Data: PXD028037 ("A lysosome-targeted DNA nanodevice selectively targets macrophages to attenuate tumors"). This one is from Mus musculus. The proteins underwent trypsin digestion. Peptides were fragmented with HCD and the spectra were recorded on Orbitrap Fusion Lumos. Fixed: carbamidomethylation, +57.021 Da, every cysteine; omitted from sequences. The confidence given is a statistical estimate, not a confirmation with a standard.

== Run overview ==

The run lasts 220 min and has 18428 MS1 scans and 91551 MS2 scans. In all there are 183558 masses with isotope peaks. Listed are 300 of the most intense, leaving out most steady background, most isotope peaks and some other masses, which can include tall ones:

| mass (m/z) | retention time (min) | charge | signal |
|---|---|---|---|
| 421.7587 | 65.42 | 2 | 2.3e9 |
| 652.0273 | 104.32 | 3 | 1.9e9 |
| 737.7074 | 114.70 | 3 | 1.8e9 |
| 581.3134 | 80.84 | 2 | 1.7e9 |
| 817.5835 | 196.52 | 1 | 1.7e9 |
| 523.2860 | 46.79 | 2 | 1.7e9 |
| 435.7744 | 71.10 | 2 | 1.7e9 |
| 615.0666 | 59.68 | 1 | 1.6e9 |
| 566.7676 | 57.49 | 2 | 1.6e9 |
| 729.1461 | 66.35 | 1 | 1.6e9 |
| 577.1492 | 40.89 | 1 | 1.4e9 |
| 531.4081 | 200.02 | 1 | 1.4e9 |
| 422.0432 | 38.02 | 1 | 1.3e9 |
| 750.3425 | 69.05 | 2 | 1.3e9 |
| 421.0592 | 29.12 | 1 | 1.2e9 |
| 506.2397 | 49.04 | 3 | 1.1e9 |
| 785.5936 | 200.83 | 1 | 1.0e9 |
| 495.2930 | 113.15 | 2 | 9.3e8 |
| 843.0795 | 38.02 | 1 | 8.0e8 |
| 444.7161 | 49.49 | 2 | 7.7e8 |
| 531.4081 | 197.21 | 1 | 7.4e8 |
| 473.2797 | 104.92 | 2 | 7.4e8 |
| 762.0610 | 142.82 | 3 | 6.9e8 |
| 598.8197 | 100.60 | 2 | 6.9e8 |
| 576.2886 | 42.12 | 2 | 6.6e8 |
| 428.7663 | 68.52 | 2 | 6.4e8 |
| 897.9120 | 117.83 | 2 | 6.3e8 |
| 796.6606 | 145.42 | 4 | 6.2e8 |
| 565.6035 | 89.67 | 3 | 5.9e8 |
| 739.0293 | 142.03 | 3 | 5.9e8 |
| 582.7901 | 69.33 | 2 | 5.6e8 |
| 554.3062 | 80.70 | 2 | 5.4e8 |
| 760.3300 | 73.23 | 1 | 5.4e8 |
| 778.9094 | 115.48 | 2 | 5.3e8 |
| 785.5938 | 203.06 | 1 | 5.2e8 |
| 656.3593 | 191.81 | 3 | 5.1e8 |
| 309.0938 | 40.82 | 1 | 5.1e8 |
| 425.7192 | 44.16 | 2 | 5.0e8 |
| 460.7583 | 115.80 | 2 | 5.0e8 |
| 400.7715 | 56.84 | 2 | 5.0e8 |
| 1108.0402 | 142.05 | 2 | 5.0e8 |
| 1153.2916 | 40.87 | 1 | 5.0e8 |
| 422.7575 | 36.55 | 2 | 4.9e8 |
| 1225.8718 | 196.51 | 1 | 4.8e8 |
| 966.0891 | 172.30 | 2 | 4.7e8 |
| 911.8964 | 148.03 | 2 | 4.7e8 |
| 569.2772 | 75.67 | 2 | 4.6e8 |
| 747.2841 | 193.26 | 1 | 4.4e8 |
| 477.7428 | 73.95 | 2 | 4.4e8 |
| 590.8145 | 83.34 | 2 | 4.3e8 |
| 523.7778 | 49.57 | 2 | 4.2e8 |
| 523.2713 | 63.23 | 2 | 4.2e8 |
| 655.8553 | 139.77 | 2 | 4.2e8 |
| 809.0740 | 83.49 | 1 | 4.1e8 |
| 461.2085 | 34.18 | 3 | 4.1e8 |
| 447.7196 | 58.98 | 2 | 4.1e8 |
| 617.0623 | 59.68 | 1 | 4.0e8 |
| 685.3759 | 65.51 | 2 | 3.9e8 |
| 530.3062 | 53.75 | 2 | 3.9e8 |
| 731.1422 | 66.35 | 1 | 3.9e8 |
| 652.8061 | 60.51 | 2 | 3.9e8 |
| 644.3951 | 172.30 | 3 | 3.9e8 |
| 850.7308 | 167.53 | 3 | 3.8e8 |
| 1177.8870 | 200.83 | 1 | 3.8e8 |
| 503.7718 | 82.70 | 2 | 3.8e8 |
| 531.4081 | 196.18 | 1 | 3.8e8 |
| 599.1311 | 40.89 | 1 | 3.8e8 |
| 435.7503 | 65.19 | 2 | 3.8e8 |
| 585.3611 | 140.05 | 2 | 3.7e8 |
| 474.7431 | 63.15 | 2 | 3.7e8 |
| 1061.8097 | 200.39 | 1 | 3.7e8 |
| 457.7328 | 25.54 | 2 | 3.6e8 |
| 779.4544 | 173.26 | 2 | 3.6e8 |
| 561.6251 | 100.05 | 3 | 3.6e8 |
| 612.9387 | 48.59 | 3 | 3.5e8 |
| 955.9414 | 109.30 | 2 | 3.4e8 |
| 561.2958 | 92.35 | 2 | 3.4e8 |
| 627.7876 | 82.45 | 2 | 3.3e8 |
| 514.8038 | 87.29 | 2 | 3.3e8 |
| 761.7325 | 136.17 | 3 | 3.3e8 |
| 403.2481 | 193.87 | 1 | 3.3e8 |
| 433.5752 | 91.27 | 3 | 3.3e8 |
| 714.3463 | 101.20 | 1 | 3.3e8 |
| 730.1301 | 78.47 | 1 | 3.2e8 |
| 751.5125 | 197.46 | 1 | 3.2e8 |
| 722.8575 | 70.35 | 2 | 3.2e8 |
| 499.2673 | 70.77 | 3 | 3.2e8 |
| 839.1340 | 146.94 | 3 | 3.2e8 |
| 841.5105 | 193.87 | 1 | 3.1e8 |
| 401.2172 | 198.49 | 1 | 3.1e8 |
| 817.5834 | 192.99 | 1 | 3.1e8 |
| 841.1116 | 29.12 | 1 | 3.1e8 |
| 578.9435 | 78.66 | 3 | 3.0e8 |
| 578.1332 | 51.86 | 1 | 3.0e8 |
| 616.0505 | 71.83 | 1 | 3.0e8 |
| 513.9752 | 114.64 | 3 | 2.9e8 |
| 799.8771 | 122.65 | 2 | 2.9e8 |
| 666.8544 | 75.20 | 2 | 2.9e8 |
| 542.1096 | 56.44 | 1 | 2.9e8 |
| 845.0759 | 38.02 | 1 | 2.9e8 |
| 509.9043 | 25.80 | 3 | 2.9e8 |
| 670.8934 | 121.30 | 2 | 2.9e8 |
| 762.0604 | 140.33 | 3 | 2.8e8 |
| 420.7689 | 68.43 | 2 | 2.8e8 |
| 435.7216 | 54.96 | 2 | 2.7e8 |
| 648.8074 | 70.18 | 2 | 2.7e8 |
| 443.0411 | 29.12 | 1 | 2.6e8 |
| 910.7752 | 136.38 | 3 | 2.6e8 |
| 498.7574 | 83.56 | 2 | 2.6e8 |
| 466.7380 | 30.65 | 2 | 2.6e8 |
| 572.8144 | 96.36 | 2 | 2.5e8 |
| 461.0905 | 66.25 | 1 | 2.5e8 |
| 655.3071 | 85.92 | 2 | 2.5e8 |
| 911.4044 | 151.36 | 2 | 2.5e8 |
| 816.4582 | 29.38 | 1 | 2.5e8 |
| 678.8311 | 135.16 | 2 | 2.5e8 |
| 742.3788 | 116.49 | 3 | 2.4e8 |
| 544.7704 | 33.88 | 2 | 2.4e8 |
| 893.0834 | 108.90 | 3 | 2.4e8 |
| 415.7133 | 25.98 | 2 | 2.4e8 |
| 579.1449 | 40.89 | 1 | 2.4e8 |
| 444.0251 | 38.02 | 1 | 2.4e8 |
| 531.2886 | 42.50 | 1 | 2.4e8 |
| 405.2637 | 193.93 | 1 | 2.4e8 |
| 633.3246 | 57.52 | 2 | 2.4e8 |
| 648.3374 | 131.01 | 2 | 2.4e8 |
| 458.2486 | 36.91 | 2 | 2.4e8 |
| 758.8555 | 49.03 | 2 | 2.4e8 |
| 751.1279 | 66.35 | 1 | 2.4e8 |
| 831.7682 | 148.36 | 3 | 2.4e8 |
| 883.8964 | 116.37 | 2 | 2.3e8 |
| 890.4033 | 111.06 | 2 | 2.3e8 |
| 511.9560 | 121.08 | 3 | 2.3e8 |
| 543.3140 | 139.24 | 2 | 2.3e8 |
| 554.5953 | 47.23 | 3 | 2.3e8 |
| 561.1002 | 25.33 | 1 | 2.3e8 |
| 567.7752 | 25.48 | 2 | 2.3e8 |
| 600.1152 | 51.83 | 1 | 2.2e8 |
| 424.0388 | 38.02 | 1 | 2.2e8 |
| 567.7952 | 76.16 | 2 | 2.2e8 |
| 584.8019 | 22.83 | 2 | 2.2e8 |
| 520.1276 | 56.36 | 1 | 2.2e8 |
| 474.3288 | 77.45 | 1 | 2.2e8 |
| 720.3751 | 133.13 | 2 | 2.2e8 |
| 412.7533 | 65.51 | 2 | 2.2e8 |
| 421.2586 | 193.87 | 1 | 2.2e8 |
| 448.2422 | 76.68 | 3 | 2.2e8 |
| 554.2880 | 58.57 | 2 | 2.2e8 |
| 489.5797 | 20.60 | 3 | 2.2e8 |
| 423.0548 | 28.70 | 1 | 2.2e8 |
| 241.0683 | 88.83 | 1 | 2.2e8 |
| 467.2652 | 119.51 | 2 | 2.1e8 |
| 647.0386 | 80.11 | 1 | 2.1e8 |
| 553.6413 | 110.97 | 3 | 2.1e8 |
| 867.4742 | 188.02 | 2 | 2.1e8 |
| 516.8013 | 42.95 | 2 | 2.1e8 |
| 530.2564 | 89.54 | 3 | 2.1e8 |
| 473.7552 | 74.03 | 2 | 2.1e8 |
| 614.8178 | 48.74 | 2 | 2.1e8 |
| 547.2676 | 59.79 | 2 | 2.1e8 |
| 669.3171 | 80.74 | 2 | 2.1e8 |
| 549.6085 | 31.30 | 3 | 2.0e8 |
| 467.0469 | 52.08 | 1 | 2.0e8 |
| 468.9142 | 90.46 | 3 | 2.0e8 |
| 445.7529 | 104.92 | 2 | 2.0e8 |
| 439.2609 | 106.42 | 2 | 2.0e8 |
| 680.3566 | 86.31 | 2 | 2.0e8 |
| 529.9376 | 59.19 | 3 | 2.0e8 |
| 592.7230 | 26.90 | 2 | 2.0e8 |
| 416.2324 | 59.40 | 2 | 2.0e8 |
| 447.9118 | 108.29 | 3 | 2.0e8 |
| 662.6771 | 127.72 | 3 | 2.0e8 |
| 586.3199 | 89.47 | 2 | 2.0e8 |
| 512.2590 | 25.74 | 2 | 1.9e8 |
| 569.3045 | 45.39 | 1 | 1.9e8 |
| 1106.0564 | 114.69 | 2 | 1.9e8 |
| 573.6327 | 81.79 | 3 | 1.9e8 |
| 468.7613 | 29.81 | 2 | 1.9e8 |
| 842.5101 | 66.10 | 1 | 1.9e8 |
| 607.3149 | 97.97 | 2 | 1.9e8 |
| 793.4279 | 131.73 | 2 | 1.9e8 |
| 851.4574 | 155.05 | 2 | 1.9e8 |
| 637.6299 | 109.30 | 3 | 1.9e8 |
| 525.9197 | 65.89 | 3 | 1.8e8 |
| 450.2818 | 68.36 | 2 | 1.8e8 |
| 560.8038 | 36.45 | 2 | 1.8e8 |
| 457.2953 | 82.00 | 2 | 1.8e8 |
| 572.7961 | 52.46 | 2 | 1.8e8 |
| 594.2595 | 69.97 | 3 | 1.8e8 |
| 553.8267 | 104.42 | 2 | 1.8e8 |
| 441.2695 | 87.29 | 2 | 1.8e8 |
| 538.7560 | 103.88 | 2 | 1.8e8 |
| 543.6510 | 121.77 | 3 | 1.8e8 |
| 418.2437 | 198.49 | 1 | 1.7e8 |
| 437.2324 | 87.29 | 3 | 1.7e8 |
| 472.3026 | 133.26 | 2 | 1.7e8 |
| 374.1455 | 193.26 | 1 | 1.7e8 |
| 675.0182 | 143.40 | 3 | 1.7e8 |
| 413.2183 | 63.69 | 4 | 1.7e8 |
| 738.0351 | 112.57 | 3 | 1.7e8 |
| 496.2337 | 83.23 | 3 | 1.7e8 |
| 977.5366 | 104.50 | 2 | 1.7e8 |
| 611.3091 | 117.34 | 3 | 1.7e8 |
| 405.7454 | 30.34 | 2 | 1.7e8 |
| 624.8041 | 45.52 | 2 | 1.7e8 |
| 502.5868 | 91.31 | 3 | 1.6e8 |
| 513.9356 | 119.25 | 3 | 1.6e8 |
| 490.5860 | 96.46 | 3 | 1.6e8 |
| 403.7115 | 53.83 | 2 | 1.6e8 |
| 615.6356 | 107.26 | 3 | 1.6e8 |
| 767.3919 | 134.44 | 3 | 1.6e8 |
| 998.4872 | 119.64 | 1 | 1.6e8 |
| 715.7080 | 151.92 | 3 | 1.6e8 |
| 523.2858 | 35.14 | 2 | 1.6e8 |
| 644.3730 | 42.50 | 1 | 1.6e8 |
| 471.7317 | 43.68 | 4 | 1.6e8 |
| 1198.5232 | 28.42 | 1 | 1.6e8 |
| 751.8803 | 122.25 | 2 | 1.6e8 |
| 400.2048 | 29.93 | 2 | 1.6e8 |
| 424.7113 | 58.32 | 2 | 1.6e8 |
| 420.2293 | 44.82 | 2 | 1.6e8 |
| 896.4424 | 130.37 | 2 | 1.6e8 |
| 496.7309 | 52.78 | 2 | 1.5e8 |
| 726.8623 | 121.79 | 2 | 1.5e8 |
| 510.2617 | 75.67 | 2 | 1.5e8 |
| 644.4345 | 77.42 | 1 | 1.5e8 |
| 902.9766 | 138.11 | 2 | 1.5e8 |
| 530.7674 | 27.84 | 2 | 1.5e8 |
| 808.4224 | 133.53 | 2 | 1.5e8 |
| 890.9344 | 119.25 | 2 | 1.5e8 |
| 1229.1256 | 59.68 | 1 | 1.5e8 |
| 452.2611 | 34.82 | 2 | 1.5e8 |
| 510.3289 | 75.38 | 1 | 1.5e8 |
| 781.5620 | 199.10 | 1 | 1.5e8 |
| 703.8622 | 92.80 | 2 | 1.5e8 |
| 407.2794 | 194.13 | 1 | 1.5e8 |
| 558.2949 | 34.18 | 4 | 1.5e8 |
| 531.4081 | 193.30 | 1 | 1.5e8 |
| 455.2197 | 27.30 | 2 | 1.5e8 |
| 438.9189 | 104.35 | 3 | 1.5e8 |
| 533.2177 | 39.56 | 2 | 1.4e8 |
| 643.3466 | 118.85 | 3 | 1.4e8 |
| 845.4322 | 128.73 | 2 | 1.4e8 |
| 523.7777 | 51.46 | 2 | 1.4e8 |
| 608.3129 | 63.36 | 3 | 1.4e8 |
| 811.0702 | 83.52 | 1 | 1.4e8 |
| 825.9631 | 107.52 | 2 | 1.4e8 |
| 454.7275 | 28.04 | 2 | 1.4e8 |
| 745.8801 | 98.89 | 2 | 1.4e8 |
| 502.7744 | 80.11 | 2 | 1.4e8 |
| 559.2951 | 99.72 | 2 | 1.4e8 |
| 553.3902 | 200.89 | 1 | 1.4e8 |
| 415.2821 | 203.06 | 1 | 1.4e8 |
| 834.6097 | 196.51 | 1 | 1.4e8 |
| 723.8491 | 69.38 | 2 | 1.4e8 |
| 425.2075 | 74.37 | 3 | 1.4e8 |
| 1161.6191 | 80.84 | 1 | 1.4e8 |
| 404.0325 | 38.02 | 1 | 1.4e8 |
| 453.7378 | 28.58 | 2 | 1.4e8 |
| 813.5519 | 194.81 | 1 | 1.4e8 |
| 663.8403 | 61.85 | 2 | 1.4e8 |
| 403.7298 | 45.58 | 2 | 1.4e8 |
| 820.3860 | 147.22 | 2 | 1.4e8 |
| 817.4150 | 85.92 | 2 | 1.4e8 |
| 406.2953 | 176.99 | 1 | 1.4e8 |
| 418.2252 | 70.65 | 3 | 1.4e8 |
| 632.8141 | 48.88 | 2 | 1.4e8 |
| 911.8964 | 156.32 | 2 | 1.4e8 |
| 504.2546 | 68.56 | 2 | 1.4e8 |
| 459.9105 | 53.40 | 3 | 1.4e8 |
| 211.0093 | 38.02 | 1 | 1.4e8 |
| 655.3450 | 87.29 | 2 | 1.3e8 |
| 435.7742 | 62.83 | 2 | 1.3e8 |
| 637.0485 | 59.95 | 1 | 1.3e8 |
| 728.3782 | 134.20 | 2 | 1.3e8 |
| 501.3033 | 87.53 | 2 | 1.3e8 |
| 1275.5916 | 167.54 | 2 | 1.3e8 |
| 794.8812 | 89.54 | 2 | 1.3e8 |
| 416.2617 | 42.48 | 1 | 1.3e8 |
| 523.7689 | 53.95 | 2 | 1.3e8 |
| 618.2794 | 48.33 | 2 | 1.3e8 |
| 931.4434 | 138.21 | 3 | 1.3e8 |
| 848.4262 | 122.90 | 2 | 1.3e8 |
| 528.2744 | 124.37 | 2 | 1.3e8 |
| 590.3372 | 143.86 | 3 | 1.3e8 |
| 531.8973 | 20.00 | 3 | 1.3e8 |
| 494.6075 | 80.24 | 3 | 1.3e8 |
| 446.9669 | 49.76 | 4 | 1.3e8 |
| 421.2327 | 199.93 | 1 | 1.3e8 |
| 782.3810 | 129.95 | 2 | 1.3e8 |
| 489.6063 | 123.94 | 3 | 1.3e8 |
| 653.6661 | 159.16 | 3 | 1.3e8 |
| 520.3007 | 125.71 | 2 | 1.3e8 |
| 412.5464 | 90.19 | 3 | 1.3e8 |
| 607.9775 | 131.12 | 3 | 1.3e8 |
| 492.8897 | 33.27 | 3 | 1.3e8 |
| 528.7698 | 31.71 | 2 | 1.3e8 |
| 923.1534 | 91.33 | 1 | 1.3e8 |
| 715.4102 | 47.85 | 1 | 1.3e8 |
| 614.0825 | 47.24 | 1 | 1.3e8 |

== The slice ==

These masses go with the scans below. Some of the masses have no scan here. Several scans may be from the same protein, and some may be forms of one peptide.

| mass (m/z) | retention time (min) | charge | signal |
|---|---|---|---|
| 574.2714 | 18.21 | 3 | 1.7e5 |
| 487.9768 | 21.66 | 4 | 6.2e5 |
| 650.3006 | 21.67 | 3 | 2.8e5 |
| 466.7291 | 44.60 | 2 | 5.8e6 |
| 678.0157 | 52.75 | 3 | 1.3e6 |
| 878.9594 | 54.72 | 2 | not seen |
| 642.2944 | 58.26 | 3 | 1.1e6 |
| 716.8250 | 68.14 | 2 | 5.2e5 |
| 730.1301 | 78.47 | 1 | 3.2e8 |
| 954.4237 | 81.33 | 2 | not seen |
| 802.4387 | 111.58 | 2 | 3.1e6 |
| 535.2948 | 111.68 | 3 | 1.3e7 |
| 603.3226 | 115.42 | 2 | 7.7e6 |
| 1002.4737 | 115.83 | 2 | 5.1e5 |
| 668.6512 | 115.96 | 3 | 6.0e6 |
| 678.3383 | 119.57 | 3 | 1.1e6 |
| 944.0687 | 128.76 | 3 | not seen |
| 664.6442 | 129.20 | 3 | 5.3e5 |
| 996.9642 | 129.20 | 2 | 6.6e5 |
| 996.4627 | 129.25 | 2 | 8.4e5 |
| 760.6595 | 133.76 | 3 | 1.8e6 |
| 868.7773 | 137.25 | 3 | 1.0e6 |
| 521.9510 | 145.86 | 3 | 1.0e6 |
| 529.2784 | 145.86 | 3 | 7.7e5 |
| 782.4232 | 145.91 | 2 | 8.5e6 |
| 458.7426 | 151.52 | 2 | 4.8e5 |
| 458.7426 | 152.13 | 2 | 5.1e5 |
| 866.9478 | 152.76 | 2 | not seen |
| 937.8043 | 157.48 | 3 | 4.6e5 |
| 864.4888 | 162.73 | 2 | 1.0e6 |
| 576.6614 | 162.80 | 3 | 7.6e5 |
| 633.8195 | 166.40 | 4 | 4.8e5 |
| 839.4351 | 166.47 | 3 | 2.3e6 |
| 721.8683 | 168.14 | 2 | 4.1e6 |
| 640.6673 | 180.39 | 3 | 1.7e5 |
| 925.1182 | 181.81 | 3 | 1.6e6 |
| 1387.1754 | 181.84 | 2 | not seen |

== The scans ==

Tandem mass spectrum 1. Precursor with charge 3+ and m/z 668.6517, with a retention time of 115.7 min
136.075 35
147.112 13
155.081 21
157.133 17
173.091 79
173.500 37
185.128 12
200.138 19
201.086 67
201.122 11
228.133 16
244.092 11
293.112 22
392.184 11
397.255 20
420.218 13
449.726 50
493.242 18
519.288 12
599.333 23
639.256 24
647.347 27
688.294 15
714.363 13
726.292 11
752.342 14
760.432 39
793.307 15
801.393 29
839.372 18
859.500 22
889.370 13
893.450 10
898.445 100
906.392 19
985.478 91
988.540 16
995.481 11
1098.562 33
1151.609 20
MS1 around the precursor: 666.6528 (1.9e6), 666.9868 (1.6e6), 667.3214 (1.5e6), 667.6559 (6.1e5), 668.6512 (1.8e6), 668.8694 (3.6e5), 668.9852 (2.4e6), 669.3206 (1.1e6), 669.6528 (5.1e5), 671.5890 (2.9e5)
Best candidate: AEEGYENLLSPSDMAHIK 99%
Peaks accounted for:
Y immonium 136.075
y1 147.112
a2 173.091
int. NL-CO 200.138
b2 201.086
int. LS 201.122
int. NL 228.133
int. EN 244.092
int. YE 293.112
y3 397.255
y8²⁺ 449.726
y9²⁺ 493.242
y5 599.333
int. PSDMAH 639.256
y6 714.363
b7 793.307
y7 801.393
y8 898.445
b8 906.392
y9 985.478
y10 1098.562

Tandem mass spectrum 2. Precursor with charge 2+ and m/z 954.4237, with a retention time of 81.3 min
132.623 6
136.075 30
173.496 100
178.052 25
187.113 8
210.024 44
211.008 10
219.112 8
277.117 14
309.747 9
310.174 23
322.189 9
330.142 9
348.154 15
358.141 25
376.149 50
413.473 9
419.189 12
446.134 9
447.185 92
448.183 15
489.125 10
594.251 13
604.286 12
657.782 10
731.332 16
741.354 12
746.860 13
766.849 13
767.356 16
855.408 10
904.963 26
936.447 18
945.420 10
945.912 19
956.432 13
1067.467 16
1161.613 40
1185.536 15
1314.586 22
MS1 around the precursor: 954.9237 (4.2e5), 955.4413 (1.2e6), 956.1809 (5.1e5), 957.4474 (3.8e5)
Best candidate: [Gln->pyro-Glu]-QTYAFETQTNHGKDEGV 99%
Peaks accounted for:
Y immonium 136.075
int. AF 219.112
int. FE 277.117
a3 348.154
b3-H2O 358.141
b3 376.149
y8-H2O²⁺ 419.189
b4 447.185
b5 594.251
y6 604.286
y13²⁺ 731.332
y7 741.354
y14²⁺ 766.849
y14²⁺ iso1 767.356
y8 855.408
p-H2O²⁺ 945.420
p-NH3²⁺ 945.912
y9 956.432
y10-NH3 1067.467
y11 1185.536
y12 1314.586

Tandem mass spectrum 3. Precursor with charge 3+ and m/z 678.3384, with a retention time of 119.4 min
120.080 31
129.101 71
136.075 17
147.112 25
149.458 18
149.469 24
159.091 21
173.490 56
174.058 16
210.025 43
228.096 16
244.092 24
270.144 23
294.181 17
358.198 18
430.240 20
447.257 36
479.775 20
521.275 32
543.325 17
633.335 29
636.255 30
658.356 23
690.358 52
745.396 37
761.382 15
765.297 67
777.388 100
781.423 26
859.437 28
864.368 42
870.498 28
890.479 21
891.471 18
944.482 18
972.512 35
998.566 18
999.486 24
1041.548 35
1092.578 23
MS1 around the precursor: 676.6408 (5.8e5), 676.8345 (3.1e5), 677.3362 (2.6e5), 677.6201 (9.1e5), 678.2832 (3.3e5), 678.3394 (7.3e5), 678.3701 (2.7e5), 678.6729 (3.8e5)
Best candidate: CVQHQ[Ammonia-loss]EVKPYTMALAFK 35% / CVQ[Ammonia-loss]HQEVKPYTMALAFK 35%
Peaks accounted for, assuming the first:
F immonium 120.080
y1-H2O 129.101
Y immonium 136.075
y1 147.112
y2 294.181
y9²⁺ 521.275
b5 636.255
b6 765.297
y7 781.423
b7 864.368
y8 944.482
y9 1041.548

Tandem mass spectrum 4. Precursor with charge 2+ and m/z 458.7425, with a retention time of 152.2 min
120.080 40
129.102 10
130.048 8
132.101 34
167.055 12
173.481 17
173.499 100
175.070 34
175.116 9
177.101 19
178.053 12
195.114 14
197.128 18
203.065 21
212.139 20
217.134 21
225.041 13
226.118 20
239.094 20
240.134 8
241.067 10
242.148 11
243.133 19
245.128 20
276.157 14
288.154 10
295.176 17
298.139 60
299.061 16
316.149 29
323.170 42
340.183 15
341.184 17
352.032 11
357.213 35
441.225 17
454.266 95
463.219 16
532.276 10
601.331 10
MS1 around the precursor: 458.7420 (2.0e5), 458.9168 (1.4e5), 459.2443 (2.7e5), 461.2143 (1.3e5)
Best candidate: DSIFPPQI 99%
Peaks accounted for:
F immonium 120.080
y1 132.101
a2 175.070
int. PP 195.114
b2 203.065
int. FP-CO 217.134
int. PQ 226.118
y2-H2O 242.148
y2-NH3 243.133
int. FP 245.128
a3 288.154
b3-H2O 298.139
b3 316.149
int. PPQ 323.170
y3-NH3 340.183
y3 357.213
y4 454.266
b4 463.219
y5 601.331

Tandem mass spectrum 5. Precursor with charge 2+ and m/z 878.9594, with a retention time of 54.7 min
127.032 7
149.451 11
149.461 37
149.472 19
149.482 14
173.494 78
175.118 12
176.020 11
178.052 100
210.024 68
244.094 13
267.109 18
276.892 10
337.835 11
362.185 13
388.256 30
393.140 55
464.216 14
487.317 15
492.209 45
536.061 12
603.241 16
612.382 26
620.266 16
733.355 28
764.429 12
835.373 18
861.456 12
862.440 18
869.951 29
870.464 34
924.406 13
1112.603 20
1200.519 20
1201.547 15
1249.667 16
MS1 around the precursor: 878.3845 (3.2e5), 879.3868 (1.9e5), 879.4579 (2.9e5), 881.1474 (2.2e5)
Best candidate: EHLQHSGQEVPQVLR 90%
Peaks accounted for:
y1 175.118
b2 267.109
b3-H2O 362.185
y5 612.382
p-H2O²⁺ 869.951
y10 1112.603
y11 1249.667

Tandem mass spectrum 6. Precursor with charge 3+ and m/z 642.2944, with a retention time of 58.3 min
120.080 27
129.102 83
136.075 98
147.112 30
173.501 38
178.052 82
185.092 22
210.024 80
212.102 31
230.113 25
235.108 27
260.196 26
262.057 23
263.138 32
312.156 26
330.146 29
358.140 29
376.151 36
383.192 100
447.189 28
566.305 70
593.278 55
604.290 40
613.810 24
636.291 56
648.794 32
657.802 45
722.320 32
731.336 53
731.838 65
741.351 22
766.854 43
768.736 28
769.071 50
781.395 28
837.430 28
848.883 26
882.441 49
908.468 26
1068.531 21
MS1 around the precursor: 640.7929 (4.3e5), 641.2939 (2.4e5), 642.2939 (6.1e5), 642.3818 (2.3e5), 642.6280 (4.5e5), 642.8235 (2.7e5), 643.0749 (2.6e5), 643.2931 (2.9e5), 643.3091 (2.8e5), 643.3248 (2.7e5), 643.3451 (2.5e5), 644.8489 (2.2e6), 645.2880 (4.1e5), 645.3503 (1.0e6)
Against scan 2, this peptide measures about 17.03 Da heavier. The peaks in common include scan 2's y6, y7, y13²⁺ and y14²⁺.
Best candidate: QTYAFETQTNHGKDEGV 90%
Peaks accounted for:
F immonium 120.080
Y immonium 136.075
b2-H2O 212.102
b2 230.113
b3-NH3 376.151
b4-NH3 447.189
y11²⁺ 593.278
y6 604.290
p-H2O³⁺ 636.291
y12-H2O²⁺ 648.794
y12²⁺ 657.802
b6-H2O 722.320
y13²⁺ 731.336
y13²⁺ iso1 731.838
y7 741.351
y14²⁺ 766.854

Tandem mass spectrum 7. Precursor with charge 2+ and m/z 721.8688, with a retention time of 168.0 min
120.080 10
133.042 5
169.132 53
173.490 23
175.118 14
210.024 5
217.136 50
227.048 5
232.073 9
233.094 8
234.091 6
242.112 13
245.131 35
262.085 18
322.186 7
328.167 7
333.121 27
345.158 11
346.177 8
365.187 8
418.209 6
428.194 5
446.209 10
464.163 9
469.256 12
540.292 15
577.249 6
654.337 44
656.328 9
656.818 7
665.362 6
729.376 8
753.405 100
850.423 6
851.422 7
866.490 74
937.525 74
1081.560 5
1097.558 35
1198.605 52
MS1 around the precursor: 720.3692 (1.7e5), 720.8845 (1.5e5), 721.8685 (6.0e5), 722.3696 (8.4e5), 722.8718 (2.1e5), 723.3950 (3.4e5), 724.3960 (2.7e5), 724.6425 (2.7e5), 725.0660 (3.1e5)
Best candidate: LMTCAIVNAFFR 99%
Peaks accounted for:
F immonium 120.080
C(cam) immonium 133.042
y1 175.118
a2 217.136
int. CA 232.073
int. MT 233.094
int. TC-CO 234.091
b2 245.131
int. TC 262.085
y2 322.186
b3-H2O 328.167
int. TCA 333.121
int. CAI 345.158
b3 346.177
int. TCAI 446.209
int. MTCA 464.163
y3 469.256
y4 540.292
b5 577.249
y5 654.337
y11-H2O²⁺ 656.328
y11-NH3²⁺ 656.818
y6 753.405
y7 866.490
y8 937.525
y9 1097.558
y10 1198.605

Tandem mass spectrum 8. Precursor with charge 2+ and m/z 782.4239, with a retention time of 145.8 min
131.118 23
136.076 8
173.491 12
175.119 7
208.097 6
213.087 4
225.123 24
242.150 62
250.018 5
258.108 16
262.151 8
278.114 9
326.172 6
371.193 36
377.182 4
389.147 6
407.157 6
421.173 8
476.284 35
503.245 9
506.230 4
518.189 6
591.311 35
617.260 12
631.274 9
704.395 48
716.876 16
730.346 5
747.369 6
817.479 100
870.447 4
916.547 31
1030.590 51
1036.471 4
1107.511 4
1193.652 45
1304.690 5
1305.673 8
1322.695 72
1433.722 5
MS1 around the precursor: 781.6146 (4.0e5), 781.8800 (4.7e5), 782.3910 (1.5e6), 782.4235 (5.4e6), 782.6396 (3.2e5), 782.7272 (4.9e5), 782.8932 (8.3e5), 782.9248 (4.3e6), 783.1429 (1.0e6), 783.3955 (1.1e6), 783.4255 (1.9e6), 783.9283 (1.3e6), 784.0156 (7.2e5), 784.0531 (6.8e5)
Best candidate: IQEYNVLLDTLSR 99%
Peaks accounted for:
Y immonium 136.076
y1 175.119
b2-NH3 225.123
b2 242.150
int. QE 258.108
y2 262.151
int. YN 278.114
b3 371.193
int. YNV 377.182
int. EYN-H2O 389.147
int. EYN 407.157
int. QEY 421.173
y4 476.284
y5 591.311
b5-NH3 631.274
y6 704.395
y12-H2O²⁺ 716.876
b6-NH3 730.346
b6 747.369
y7 817.479
y8 916.547
y9 1030.590
y10 1193.652
y11-H2O 1304.690
y11-NH3 1305.673
y11 1322.695
y12-NH3 1433.722

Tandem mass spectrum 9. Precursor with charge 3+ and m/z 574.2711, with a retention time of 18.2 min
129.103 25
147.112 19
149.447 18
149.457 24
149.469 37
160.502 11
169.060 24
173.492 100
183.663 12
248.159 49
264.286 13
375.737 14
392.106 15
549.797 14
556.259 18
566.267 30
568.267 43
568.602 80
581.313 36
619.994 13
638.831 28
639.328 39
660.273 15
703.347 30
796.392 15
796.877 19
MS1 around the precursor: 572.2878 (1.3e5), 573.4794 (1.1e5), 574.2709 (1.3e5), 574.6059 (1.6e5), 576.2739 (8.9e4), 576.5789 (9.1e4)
Best candidate: EGEEDGRDQSKLETK 90%
Peaks accounted for:
y1-H2O 129.103
y1 147.112
b2-H2O 169.060
y2 248.159
p-H2O³⁺ 568.267
p-H2O³⁺ iso1 568.602
y10²⁺ 581.313
y11²⁺ 638.831
y11²⁺ iso1 639.328
y12²⁺ 703.347

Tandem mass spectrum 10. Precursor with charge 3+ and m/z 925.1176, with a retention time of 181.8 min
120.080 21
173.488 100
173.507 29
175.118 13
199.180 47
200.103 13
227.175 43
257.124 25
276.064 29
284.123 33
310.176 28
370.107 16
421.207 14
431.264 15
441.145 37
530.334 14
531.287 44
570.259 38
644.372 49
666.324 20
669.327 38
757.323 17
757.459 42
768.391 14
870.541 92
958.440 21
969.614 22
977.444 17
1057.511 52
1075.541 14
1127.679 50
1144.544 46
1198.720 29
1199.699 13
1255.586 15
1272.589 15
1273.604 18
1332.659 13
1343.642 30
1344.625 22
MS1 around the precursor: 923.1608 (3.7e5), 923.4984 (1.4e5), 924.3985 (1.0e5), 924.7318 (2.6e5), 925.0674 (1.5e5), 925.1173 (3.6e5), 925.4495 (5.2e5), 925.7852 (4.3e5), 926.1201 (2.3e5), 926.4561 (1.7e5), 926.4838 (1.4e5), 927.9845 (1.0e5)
Best candidate: LIFGVDDESVQQVAQSMGTVVMEYK 99%
Peaks accounted for:
F immonium 120.080
a2 199.180
b2 227.175
y2 310.176
y3-H2O 421.207
b4 431.264
b5 530.334
y4 570.259
y5 669.327
y6 768.391
b9-H2O 958.440
y9 1057.511
b10 1075.541
y10 1144.544
y11-NH3 1255.586
y11 1272.589
y11 iso1 1273.604
y12 1343.642

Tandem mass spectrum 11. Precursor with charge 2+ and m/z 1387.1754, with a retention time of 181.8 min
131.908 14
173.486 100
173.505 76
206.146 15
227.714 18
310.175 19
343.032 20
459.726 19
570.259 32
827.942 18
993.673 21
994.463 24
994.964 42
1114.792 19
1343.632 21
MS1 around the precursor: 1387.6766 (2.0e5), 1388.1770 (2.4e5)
Same neutral mass as scan 10, in a different charge state and at about the same time. The peaks in common include scan 10's y2, y4 and y12.
Best candidate: LIFGVDDESVQQVAQSMGTVVMEYK 60%
Peaks accounted for:
y2 310.175
y4 570.259
y12 1343.632

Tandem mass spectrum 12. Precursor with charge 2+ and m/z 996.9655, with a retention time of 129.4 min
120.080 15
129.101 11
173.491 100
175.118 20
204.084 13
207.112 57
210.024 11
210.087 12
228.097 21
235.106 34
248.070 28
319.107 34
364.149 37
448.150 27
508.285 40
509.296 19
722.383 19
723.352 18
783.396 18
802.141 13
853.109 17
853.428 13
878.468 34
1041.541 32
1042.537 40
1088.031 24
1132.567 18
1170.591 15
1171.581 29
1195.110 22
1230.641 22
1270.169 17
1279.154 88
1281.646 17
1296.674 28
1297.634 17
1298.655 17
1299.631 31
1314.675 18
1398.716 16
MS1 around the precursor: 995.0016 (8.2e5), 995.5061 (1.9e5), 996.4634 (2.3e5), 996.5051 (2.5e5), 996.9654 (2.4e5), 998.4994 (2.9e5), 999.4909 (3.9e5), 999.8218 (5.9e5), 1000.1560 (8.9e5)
Best candidate: SCAEFVQEYGVVDGIYR selected as M+1 99%
Peaks accounted for:
F immonium 120.080
y1 175.118
b2 248.070
b3 319.107
b4 448.150
y4 508.285
y6 722.383
y8 878.468
y9 1041.541
y9 iso1 1042.537
y10 1170.591
y11 1298.655

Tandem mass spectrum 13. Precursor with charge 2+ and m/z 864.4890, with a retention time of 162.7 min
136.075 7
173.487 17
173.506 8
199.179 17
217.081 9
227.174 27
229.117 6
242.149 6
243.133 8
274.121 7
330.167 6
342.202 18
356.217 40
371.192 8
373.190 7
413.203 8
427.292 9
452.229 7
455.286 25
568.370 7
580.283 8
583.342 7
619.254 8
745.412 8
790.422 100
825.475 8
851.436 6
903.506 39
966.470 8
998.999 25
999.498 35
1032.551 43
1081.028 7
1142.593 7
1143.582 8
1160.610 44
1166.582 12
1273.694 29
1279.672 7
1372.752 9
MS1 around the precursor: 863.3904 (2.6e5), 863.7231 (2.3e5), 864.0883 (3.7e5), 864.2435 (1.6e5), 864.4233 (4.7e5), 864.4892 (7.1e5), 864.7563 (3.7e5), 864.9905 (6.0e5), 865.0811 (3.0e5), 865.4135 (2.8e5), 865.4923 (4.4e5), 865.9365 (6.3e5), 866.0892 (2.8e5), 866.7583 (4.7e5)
Best candidate: ILEVLQELPIQNYR 99%
Peaks accounted for:
Y immonium 136.075
a2 199.179
b2 227.174
int. EV 229.117
int. LQ 242.149
int. LE 243.133
int. LEV 342.202
b3 356.217
int. LQE 371.192
a4 427.292
y3 452.229
b4 455.286
b5 568.370
y4 580.283
y6 790.422
b7 825.475
y7 903.506
y8 1032.551
y9-H2O 1142.593
y9-NH3 1143.582
y9 1160.610
y10 1273.694
y11 1372.752

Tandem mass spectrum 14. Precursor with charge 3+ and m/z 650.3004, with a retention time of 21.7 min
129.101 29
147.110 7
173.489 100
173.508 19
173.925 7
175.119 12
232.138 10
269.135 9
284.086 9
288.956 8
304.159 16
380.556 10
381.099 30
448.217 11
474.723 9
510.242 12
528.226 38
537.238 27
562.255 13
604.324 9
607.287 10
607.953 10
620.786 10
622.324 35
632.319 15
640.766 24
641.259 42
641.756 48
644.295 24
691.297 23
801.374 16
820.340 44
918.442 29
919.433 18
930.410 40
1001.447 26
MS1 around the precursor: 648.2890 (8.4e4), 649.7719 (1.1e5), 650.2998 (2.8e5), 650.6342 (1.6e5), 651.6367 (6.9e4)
Best candidate: EGSREELEAKEENSEGR 99%
Peaks accounted for:
y1 175.119
y2 232.138
y4 448.217
y8²⁺ 474.723
y9²⁺ 510.242
y5 562.255
y16³⁺ 607.287
b11-H2O²⁺ 620.786
p-H2O³⁺ 644.295
y6 691.297
b7 801.374
y7 820.340
b8 930.410
b9 1001.447

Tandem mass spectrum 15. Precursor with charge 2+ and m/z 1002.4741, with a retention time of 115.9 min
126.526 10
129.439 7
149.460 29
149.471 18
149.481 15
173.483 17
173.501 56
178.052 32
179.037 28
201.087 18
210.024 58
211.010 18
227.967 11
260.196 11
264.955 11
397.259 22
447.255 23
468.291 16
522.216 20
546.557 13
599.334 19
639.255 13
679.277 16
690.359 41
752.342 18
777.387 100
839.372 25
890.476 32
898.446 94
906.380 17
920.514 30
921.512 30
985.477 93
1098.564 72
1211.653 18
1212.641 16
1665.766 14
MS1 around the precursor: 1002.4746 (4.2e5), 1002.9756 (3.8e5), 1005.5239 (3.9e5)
Same neutral mass as scan 1, in a different charge state and at about the same time. The peaks in common include scan 1's b2, b8, y3, y5, y8, y9 and y10.
Best candidate: AEEGYENLLSPSDMAHIK 99%
Peaks accounted for:
b2 201.087
y2 260.196
y3 397.259
y4 468.291
y5 599.334
int. PSDMAH 639.255
y8 898.446
b8 906.380
y9 985.477
y10 1098.564
y11 1211.653

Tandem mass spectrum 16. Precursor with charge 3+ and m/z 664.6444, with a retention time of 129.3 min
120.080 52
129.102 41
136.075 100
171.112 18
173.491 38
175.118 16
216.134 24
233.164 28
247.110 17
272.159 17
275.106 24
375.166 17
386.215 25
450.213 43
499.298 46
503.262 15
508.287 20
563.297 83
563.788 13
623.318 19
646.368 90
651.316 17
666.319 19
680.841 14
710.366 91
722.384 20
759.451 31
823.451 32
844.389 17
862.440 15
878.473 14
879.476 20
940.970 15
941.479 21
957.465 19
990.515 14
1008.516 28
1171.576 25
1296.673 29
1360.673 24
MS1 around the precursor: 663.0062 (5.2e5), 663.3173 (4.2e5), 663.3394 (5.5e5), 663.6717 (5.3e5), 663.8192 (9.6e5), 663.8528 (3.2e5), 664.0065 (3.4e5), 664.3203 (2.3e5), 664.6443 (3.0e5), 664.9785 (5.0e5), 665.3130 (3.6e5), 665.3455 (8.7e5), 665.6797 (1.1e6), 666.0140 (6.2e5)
Best candidate: SCAEFVQEYGVVDGIYR 90%
Peaks accounted for:
F immonium 120.080
Y immonium 136.075
y1 175.118
y4 508.287
y5 623.318
y6 722.384
y8 878.473
Further peaks fit a co-eluting peptide: LGTFSKPGGYYLFLQM[Oxidation]R, 3+, precursor 665.35. Ions: b2 171.112, b3 272.159, y3 450.213, y4 563.297, y5 710.366, y6 823.451, b10 1008.516, b11 1171.576, y11 1360.673

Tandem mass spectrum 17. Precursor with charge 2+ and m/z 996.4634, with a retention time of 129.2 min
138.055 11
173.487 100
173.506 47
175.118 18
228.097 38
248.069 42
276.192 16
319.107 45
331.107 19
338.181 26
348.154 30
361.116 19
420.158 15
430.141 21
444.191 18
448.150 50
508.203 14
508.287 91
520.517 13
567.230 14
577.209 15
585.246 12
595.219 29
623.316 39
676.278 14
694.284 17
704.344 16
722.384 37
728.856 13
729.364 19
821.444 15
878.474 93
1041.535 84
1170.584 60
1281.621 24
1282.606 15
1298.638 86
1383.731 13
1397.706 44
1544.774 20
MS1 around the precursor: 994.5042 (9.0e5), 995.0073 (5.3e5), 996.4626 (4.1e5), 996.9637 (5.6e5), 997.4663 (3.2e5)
The same neutral mass as scan 16, at another charge and at about the same time. Recurring here: scan 16's y1, y4, y5, y6 and y8.
Best candidate: SCAEFVQEYGVVDGIYR 99%
Peaks accounted for:
y1 175.118
b2 248.069
b3 319.107
y2 338.181
int. AEF 348.154
int. CAE 361.116
a4 420.158
b4-H2O 430.141
b4 448.150
y4 508.287
b5-H2O 577.209
b5 595.219
y5 623.316
b6-H2O 676.278
b6 694.284
y6 722.384
y7 821.444
y8 878.474
y9 1041.535
y10 1170.584
y11-NH3 1281.621
y11 1298.638
y12 1397.706
y13 1544.774

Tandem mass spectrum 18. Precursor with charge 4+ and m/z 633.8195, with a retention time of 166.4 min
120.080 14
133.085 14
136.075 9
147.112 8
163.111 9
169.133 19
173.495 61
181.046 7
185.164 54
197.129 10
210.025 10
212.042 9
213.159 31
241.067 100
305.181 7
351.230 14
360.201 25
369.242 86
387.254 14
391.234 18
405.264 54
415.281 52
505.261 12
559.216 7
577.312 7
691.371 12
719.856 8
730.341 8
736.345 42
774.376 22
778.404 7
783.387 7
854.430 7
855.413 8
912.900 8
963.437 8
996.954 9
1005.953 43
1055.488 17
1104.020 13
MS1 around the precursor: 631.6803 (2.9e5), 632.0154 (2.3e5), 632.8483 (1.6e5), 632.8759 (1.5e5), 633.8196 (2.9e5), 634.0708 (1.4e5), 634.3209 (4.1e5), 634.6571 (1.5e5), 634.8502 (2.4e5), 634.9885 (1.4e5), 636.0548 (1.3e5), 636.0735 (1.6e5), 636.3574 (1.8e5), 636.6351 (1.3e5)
Best candidate: VILPVSVDEYQVGQLYSVAEASK, carrying a calcium ion in place of two protons (+37.947 Da) at an undetermined site 40%
Peaks accounted for:
Y immonium 136.075
y1 147.112
a2 185.164
b2 213.159
y3 305.181
y5 505.261
y7 691.371
y8 854.430
y16²⁺ 912.900
y18-H2O²⁺ 996.954
y18²⁺ 1005.953
y19²⁺ 1055.488
y20²⁺ 1104.020

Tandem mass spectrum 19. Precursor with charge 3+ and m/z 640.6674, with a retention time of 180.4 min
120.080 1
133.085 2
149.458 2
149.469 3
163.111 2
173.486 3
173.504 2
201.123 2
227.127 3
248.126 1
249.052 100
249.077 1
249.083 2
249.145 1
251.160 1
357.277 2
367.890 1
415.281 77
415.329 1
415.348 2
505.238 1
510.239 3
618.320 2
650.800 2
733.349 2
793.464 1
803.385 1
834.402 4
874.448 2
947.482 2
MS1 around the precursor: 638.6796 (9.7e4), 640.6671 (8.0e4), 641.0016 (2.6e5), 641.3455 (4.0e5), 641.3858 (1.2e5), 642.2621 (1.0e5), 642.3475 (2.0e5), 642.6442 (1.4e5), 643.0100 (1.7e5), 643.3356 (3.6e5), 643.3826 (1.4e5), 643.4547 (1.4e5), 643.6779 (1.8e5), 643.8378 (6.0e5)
Best candidate: NPPTFFVAVLTDINSER 90%
Peaks accounted for:
F immonium 120.080
y4 505.238
y5 618.320
y6 733.349
y7 834.402
b8 874.448
y8 947.482

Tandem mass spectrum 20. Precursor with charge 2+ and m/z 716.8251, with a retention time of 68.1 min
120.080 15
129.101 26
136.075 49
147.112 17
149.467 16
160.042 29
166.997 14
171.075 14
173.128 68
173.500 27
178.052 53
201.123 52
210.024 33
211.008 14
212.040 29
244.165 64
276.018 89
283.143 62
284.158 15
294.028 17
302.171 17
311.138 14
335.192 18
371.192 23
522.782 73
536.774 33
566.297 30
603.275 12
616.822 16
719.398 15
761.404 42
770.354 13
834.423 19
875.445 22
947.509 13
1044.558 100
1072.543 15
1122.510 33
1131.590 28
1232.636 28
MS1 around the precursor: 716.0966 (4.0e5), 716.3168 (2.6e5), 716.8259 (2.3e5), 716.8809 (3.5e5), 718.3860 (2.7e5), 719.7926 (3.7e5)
Best candidate: YFSCNPDTITSK 90%
Peaks accounted for:
F immonium 120.080
y1-H2O 129.101
Y immonium 136.075
y1 147.112
a2 283.143
b2 311.138
y3 335.192
y7 761.404
y8 875.445
y10 1122.510
Further peaks fit a co-eluting peptide: SLTSPLDDTEVKK, 2+, precursor 716.88. Ions: b2 201.123, b3 302.171, y7 834.423, y8 947.509, y9 1044.558, y10 1131.590, y11 1232.636

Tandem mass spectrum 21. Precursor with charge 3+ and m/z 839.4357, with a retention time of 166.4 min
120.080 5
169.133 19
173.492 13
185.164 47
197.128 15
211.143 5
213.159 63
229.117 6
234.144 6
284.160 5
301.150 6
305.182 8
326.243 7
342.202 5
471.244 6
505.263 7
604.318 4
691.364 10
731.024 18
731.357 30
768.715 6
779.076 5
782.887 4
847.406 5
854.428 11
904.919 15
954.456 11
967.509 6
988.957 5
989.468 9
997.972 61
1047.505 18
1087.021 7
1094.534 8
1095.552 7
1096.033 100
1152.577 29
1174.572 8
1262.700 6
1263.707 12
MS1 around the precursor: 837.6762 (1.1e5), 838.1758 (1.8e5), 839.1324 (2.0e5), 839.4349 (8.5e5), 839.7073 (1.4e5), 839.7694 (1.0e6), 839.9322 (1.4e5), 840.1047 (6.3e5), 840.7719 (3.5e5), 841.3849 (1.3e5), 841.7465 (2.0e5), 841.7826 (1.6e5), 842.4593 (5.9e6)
Best candidate: unassigned

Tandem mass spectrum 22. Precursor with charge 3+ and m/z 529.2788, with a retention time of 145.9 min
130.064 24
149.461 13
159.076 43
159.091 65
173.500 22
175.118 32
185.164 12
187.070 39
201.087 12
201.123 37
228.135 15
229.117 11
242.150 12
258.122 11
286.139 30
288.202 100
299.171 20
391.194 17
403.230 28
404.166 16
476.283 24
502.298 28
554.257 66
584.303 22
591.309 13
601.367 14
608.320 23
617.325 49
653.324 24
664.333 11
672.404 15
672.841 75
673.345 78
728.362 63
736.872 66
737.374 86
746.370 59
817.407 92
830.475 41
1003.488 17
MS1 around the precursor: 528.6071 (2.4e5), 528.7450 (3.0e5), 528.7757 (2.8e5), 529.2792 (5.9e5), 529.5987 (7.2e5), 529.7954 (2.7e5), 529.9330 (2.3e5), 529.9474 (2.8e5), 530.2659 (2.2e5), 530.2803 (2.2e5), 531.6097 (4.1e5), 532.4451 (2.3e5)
Best candidate: IQEYNVLLDTLSR plus a sodium ion in place of a proton (+21.982 Da), site not determined 40%
Peaks accounted for:
y1 175.118
b2 242.150
y4 476.283
y5 591.309
y11-NH3²⁺ 664.333
y11²⁺ 672.841
y11²⁺ iso1 673.345
y12-NH3²⁺ 728.362
y12²⁺ 736.872
y12²⁺ iso1 737.374

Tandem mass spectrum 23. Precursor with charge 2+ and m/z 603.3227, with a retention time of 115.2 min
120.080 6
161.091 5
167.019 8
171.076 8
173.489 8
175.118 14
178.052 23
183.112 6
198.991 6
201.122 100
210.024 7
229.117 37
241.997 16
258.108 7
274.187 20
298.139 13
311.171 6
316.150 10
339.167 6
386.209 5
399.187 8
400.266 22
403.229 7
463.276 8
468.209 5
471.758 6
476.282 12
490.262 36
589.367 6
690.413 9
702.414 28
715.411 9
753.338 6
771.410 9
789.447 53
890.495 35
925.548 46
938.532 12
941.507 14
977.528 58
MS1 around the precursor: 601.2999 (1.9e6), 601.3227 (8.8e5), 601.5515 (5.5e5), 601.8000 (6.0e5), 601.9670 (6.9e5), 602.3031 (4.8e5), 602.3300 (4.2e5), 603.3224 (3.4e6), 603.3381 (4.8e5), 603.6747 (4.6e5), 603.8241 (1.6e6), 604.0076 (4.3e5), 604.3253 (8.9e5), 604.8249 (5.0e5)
Best candidate: DLSTSVLSEVR 99%
Peaks accounted for:
y1 175.118
a2 201.122
b2 229.117
y2 274.187
b3-H2O 298.139
b3 316.150
b4-H2O 399.187
y3 403.229
y4 490.262
y6 702.414
y7 789.447
y8 890.495
y9 977.528
Further peaks fit a co-eluting peptide: RKGTDVNVFTTILTSR, 3+, precursor 603.34. Ions: y4 476.282, y5 589.367, y6 690.413, b7 771.410, y8 938.532

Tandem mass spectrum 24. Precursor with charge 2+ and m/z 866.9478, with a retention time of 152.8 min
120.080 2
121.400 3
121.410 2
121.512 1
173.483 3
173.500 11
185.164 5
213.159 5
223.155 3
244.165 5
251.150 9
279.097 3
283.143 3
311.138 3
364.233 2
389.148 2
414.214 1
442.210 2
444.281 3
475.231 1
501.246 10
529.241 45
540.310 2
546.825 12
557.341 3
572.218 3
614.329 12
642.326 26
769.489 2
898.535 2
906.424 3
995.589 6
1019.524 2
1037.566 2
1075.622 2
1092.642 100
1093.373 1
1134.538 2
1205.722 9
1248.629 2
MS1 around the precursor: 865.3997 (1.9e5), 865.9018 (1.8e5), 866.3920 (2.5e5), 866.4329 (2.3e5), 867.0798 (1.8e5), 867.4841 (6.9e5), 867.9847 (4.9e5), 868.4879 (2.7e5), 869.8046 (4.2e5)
Best candidate: VIICLDLSEEMSVPK 90%
Peaks accounted for:
a2 185.164
b2 213.159
y2 244.165
y9-H2O²⁺ 501.246
y8 906.424
y9 1019.524
y10 1134.538
Further peaks fit a co-eluting peptide: DYLHLPPEIVPATLR, 2+, precursor 867.48. Ions: b2 279.097, b4 529.241, y5 557.341, b5 642.326, y7 769.489, y8 898.535, y9 995.589, y10 1092.642, y11 1205.722

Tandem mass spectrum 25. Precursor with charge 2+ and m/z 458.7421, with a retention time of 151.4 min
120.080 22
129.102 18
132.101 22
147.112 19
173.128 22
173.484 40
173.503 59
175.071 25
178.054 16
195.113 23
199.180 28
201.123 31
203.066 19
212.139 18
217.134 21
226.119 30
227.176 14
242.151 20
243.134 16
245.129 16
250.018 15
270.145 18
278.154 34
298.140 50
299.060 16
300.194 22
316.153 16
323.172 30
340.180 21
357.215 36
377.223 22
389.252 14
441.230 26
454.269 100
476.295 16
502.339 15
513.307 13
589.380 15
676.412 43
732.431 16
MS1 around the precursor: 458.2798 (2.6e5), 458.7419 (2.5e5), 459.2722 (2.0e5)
The same precursor as scan 4. Recurring here: scan 4's b2, b3, y1, y3 and y4.
Best candidate: DSIFPPQI 98%
Peaks accounted for:
F immonium 120.080
y1 132.101
a2 175.071
b2 203.066
y2-H2O 242.151
y2-NH3 243.134
b3-H2O 298.140
b3 316.153
int. PPQ 323.172
y3-NH3 340.180
y3 357.215
y4 454.269
Further peaks fit a co-eluting peptide: ILAASGALSLVVMK, 3+, precursor 458.28. Ions: y1 147.112, b2 227.176, y2 278.154, y3 377.223, y4 476.295, b6 513.307, y5 589.380, y6 676.412

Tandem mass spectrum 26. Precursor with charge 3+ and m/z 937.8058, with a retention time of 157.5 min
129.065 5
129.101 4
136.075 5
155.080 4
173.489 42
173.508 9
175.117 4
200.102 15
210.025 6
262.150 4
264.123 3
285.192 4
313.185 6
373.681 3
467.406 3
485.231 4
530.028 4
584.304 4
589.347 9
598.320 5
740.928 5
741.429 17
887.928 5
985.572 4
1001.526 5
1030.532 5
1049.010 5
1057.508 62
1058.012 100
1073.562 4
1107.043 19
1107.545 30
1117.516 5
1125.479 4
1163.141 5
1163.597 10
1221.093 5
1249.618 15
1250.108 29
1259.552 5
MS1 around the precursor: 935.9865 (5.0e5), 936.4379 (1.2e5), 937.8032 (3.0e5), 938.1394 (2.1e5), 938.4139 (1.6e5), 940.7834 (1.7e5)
Best candidate: GAALGDLVPSRPPSFSPCPAEDLFPGR selected as M+1 90%
Peaks accounted for:
b2 129.065
y1 175.117
b3 200.102
a4 285.192
b4 313.185
b6 485.231
y5 589.347
b7 598.320
y19-NH3²⁺ 1049.010
y19²⁺ 1057.508
y19²⁺ iso1 1058.012
y20²⁺ 1107.043
y20²⁺ iso1 1107.545
y21²⁺ 1163.597
y22²⁺ 1221.093
y23²⁺ 1249.618

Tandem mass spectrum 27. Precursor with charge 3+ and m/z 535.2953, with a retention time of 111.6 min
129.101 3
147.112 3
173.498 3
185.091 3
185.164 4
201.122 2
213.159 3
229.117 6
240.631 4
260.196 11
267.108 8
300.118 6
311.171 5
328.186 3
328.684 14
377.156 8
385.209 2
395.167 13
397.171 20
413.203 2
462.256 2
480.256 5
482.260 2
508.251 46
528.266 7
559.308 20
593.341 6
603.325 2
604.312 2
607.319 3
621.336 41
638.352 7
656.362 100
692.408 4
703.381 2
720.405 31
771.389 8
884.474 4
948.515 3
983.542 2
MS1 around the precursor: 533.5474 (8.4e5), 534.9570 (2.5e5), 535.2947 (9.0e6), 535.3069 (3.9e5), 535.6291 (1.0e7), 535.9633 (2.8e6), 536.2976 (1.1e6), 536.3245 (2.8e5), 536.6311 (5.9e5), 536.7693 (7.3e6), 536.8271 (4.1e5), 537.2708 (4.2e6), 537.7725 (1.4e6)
Best candidate: HEQILVLDPPSDLK 99%
Peaks accounted for:
y1-H2O 129.101
y1 147.112
int. PS 185.091
int. LV-CO 185.164
int. LD-CO 201.122
int. LV 213.159
int. LD 229.117
y2 260.196
b2 267.108
int. PSD 300.118
b5²⁺ 311.171
int. VLD 328.186
y6²⁺ 328.684
b3-H2O 377.156
b3 395.167
int. DPPS 397.171
int. PSDL 413.203
y4 462.256
a4 480.256
b4 508.251
y5 559.308
a5 593.341
b5-H2O 603.325
b5-NH3 604.312
b5 621.336
y6-H2O 638.352
y6 656.362
a6 692.408
b6-NH3 703.381
b6 720.405
y7 771.389
y8 884.474
b8 948.515
y9 983.542

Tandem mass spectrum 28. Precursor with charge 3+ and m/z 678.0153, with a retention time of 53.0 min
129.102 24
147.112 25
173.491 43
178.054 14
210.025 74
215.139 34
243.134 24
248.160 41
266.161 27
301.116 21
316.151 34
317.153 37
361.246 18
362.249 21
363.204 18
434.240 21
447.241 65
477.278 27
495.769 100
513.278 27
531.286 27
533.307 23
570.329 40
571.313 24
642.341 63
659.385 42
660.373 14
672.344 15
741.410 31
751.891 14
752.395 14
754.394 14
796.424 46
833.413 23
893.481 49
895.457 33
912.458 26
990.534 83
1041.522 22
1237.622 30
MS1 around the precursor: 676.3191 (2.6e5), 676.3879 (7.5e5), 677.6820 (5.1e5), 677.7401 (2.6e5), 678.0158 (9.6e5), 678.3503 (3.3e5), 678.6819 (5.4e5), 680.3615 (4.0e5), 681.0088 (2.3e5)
Best candidate: IETWHKPDLGTQENVHK 90%
Peaks accounted for:
y1-H2O 129.102
y1 147.112
a2 215.139
b2 243.134
y2-H2O 266.161
y9²⁺ 513.278
p-NH3³⁺ 672.344
y13²⁺ 751.891
y13²⁺ iso1 752.395
y6 754.394
y15²⁺ 895.457
y8 912.458
y11 1237.622

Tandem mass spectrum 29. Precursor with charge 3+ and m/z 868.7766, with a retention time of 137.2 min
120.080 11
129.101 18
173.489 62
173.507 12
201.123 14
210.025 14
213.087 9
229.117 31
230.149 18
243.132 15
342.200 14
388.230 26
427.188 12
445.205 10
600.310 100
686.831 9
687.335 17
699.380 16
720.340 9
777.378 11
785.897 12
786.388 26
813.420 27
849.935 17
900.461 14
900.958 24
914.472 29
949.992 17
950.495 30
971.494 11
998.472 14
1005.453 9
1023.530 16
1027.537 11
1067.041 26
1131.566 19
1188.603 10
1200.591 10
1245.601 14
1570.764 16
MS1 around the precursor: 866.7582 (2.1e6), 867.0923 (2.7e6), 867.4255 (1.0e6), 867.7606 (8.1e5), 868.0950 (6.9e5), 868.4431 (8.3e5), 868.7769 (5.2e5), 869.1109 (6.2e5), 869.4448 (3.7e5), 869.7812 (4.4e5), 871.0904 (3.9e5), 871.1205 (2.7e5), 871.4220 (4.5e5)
Best candidate: IDLESFVTKPQTGCLTNVPDVNR selected as M+1 99%
Peaks accounted for:
F immonium 120.080
a2 201.123
int. PD 213.087
b2 229.117
int. TK 230.149
int. LE 243.132
b3 342.200
y3 388.230
y5 600.310
b6-H2O 687.335
y6 699.380
y14-NH3²⁺ 777.378
y14²⁺ 785.897
y7 813.420
y15²⁺ 849.935
y16²⁺ 900.461
y16²⁺ iso1 900.958
y8 914.472
y17²⁺ 949.992
y17²⁺ iso1 950.495
y18²⁺ 1023.530
y9 1027.537
y19²⁺ 1067.041
y20²⁺ 1131.566
y22²⁺ 1245.601
y14 1570.764

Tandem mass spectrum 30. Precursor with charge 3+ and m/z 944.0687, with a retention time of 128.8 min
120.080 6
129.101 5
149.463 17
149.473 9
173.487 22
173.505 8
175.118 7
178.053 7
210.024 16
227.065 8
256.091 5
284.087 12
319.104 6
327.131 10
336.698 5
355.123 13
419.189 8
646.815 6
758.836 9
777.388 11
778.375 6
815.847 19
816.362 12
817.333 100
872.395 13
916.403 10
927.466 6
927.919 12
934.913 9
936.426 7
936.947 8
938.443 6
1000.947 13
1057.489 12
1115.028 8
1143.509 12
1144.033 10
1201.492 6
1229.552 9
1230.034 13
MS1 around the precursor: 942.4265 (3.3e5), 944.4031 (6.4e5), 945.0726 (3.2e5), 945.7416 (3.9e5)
Best candidate: EDGAGDGDLEQIDFIDSHVPGEDEDR 90%
Peaks accounted for:
F immonium 120.080
y1 175.118
b2-H2O 227.065
b3-H2O 284.087
b4-H2O 355.123
y3 419.189
y14²⁺ 815.847
y7 817.333
y15²⁺ 872.395
y8 916.403
y16-NH3²⁺ 927.919
y16²⁺ 936.426
y17²⁺ 1000.947
y18²⁺ 1057.489
y20²⁺ 1143.509

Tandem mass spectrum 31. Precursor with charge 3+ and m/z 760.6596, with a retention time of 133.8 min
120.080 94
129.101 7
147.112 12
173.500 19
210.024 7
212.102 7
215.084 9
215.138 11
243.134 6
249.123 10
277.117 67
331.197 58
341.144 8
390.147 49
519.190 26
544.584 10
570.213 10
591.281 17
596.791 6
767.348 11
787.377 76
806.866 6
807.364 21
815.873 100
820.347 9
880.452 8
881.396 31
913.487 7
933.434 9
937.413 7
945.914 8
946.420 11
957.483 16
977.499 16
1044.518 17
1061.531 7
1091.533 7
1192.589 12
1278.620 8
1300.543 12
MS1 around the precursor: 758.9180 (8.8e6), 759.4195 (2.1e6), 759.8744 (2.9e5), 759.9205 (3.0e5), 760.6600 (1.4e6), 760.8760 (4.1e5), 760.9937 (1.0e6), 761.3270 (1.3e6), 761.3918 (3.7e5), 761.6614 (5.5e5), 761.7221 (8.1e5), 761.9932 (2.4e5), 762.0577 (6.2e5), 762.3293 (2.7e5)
Best candidate: no confident match

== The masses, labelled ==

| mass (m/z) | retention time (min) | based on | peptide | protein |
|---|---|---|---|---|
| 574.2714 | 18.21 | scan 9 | EGEEDGRDQSKLETK | Mta1 |
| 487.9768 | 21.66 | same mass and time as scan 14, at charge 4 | EGSREELEAKEENSEGR | Arhgap30 |
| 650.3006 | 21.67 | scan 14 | EGSREELEAKEENSEGR | Arhgap30 |
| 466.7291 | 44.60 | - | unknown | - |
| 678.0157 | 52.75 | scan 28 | IETWHKPDLGTQENVHK | Pitpna |
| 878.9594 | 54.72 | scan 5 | EHLQHSGQEVPQVLR | Arhgap30 |
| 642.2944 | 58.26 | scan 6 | QTYAFETQTNHGKDEGV | Arhgap30 |
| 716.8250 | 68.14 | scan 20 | YFSCNPDTITSK | Psd3 |
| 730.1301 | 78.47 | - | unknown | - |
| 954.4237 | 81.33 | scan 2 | [Gln->pyro-Glu]-QTYAFETQTNHGKDEGV | Arhgap30 |
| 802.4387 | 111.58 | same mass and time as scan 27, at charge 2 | HEQILVLDPPSDLK | Vapa |
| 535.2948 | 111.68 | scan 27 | HEQILVLDPPSDLK | Vapa |
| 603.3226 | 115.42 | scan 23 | DLSTSVLSEVR | Irgm1 |
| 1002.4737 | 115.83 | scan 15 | AEEGYENLLSPSDMAHIK | Lrpap1 |
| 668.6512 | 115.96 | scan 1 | AEEGYENLLSPSDMAHIK | Lrpap1 |
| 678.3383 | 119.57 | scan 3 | CVQHQ[Ammonia-loss]EVKPYTMALAFK (only a guess) | Mthfsl, if the peptide is right |
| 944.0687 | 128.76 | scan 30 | EDGAGDGDLEQIDFIDSHVPGEDEDR | Lrch4 |
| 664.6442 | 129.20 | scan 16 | SCAEFVQEYGVVDGIYR | Arhgap30 |
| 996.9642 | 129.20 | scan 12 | SCAEFVQEYGVVDGIYR selected as M+1 | Arhgap30 |
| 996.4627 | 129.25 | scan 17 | SCAEFVQEYGVVDGIYR | Arhgap30 |
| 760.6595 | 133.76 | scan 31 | unknown | - |
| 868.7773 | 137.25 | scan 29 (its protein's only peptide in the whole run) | IDLESFVTKPQTGCLTNVPDVNR selected as M+1 | Adam8 (rests on one peptide) |
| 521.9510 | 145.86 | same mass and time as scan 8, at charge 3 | IQEYNVLLDTLSR | Lrpap1 |
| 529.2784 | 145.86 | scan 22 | IQEYNVLLDTLSR plus a sodium ion in place of a proton (+21.982 Da), site not determined (only a guess) | Lrpap1, if the peptide is right |
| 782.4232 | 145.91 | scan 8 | IQEYNVLLDTLSR | Lrpap1 |
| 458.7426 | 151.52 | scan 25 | DSIFPPQI | Irgm1 |
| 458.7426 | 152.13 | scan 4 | DSIFPPQI | Irgm1 |
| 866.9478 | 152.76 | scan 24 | VIICLDLSEEMSVPK | Babam1 |
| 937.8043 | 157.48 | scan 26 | GAALGDLVPSRPPSFSPCPAEDLFPGR selected as M+1 | Lrch4 |
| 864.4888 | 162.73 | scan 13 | ILEVLQELPIQNYR | Arhgap30 |
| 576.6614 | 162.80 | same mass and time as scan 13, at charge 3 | ILEVLQELPIQNYR | Arhgap30 |
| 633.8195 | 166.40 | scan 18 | VILPVSVDEYQVGQLYSVAEASK plus a calcium ion in place of two protons (+37.947 Da), site not determined (only a guess) | Pitpna, if the peptide is right |
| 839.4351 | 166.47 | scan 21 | unknown | - |
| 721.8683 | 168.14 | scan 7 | LMTCAIVNAFFR | Irgm1 |
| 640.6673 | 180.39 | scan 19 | NPPTFFVAVLTDINSER | Sbf1 |
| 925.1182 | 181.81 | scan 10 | LIFGVDDESVQQVAQSMGTVVMEYK | Irgm1 |
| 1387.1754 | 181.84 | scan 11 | LIFGVDDESVQQVAQSMGTVVMEYK (uncertain) | Irgm1, if the peptide is right |

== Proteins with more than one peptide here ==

- Scans 1, 8 and 15: 2 peptides of Alpha-2-macroglobulin receptor-associated protein (Lrpap1, P55302). These scans cover residues 186-216 of its 360 residues. Scan 22 may belong here too.
- Scans 2, 5, 6, 12, 13, 14, 16 and 17: 5 peptides of Rho GTPase-activating protein 30 (Arhgap30, Q640N3). These scans cover residues 24-55, 130-143, 709-725 and 1085-1101 of its 1101 residues.
- Scans 4, 7, 10, 23 and 25: 4 peptides of Immunity-related GTPase family M protein 1 (Irgm1, Q60766). These scans cover residues 195-205, 309-333, 353-364 and 402-409 of its 409 residues. Scan 11 may belong here too.
- Scans 26 and 30: 2 peptides of Leucine-rich repeat and calponin homology domain-containing protein 4 (Lrch4, Q921G6). These scans cover residues 266-292 and 343-368 of its 680 residues.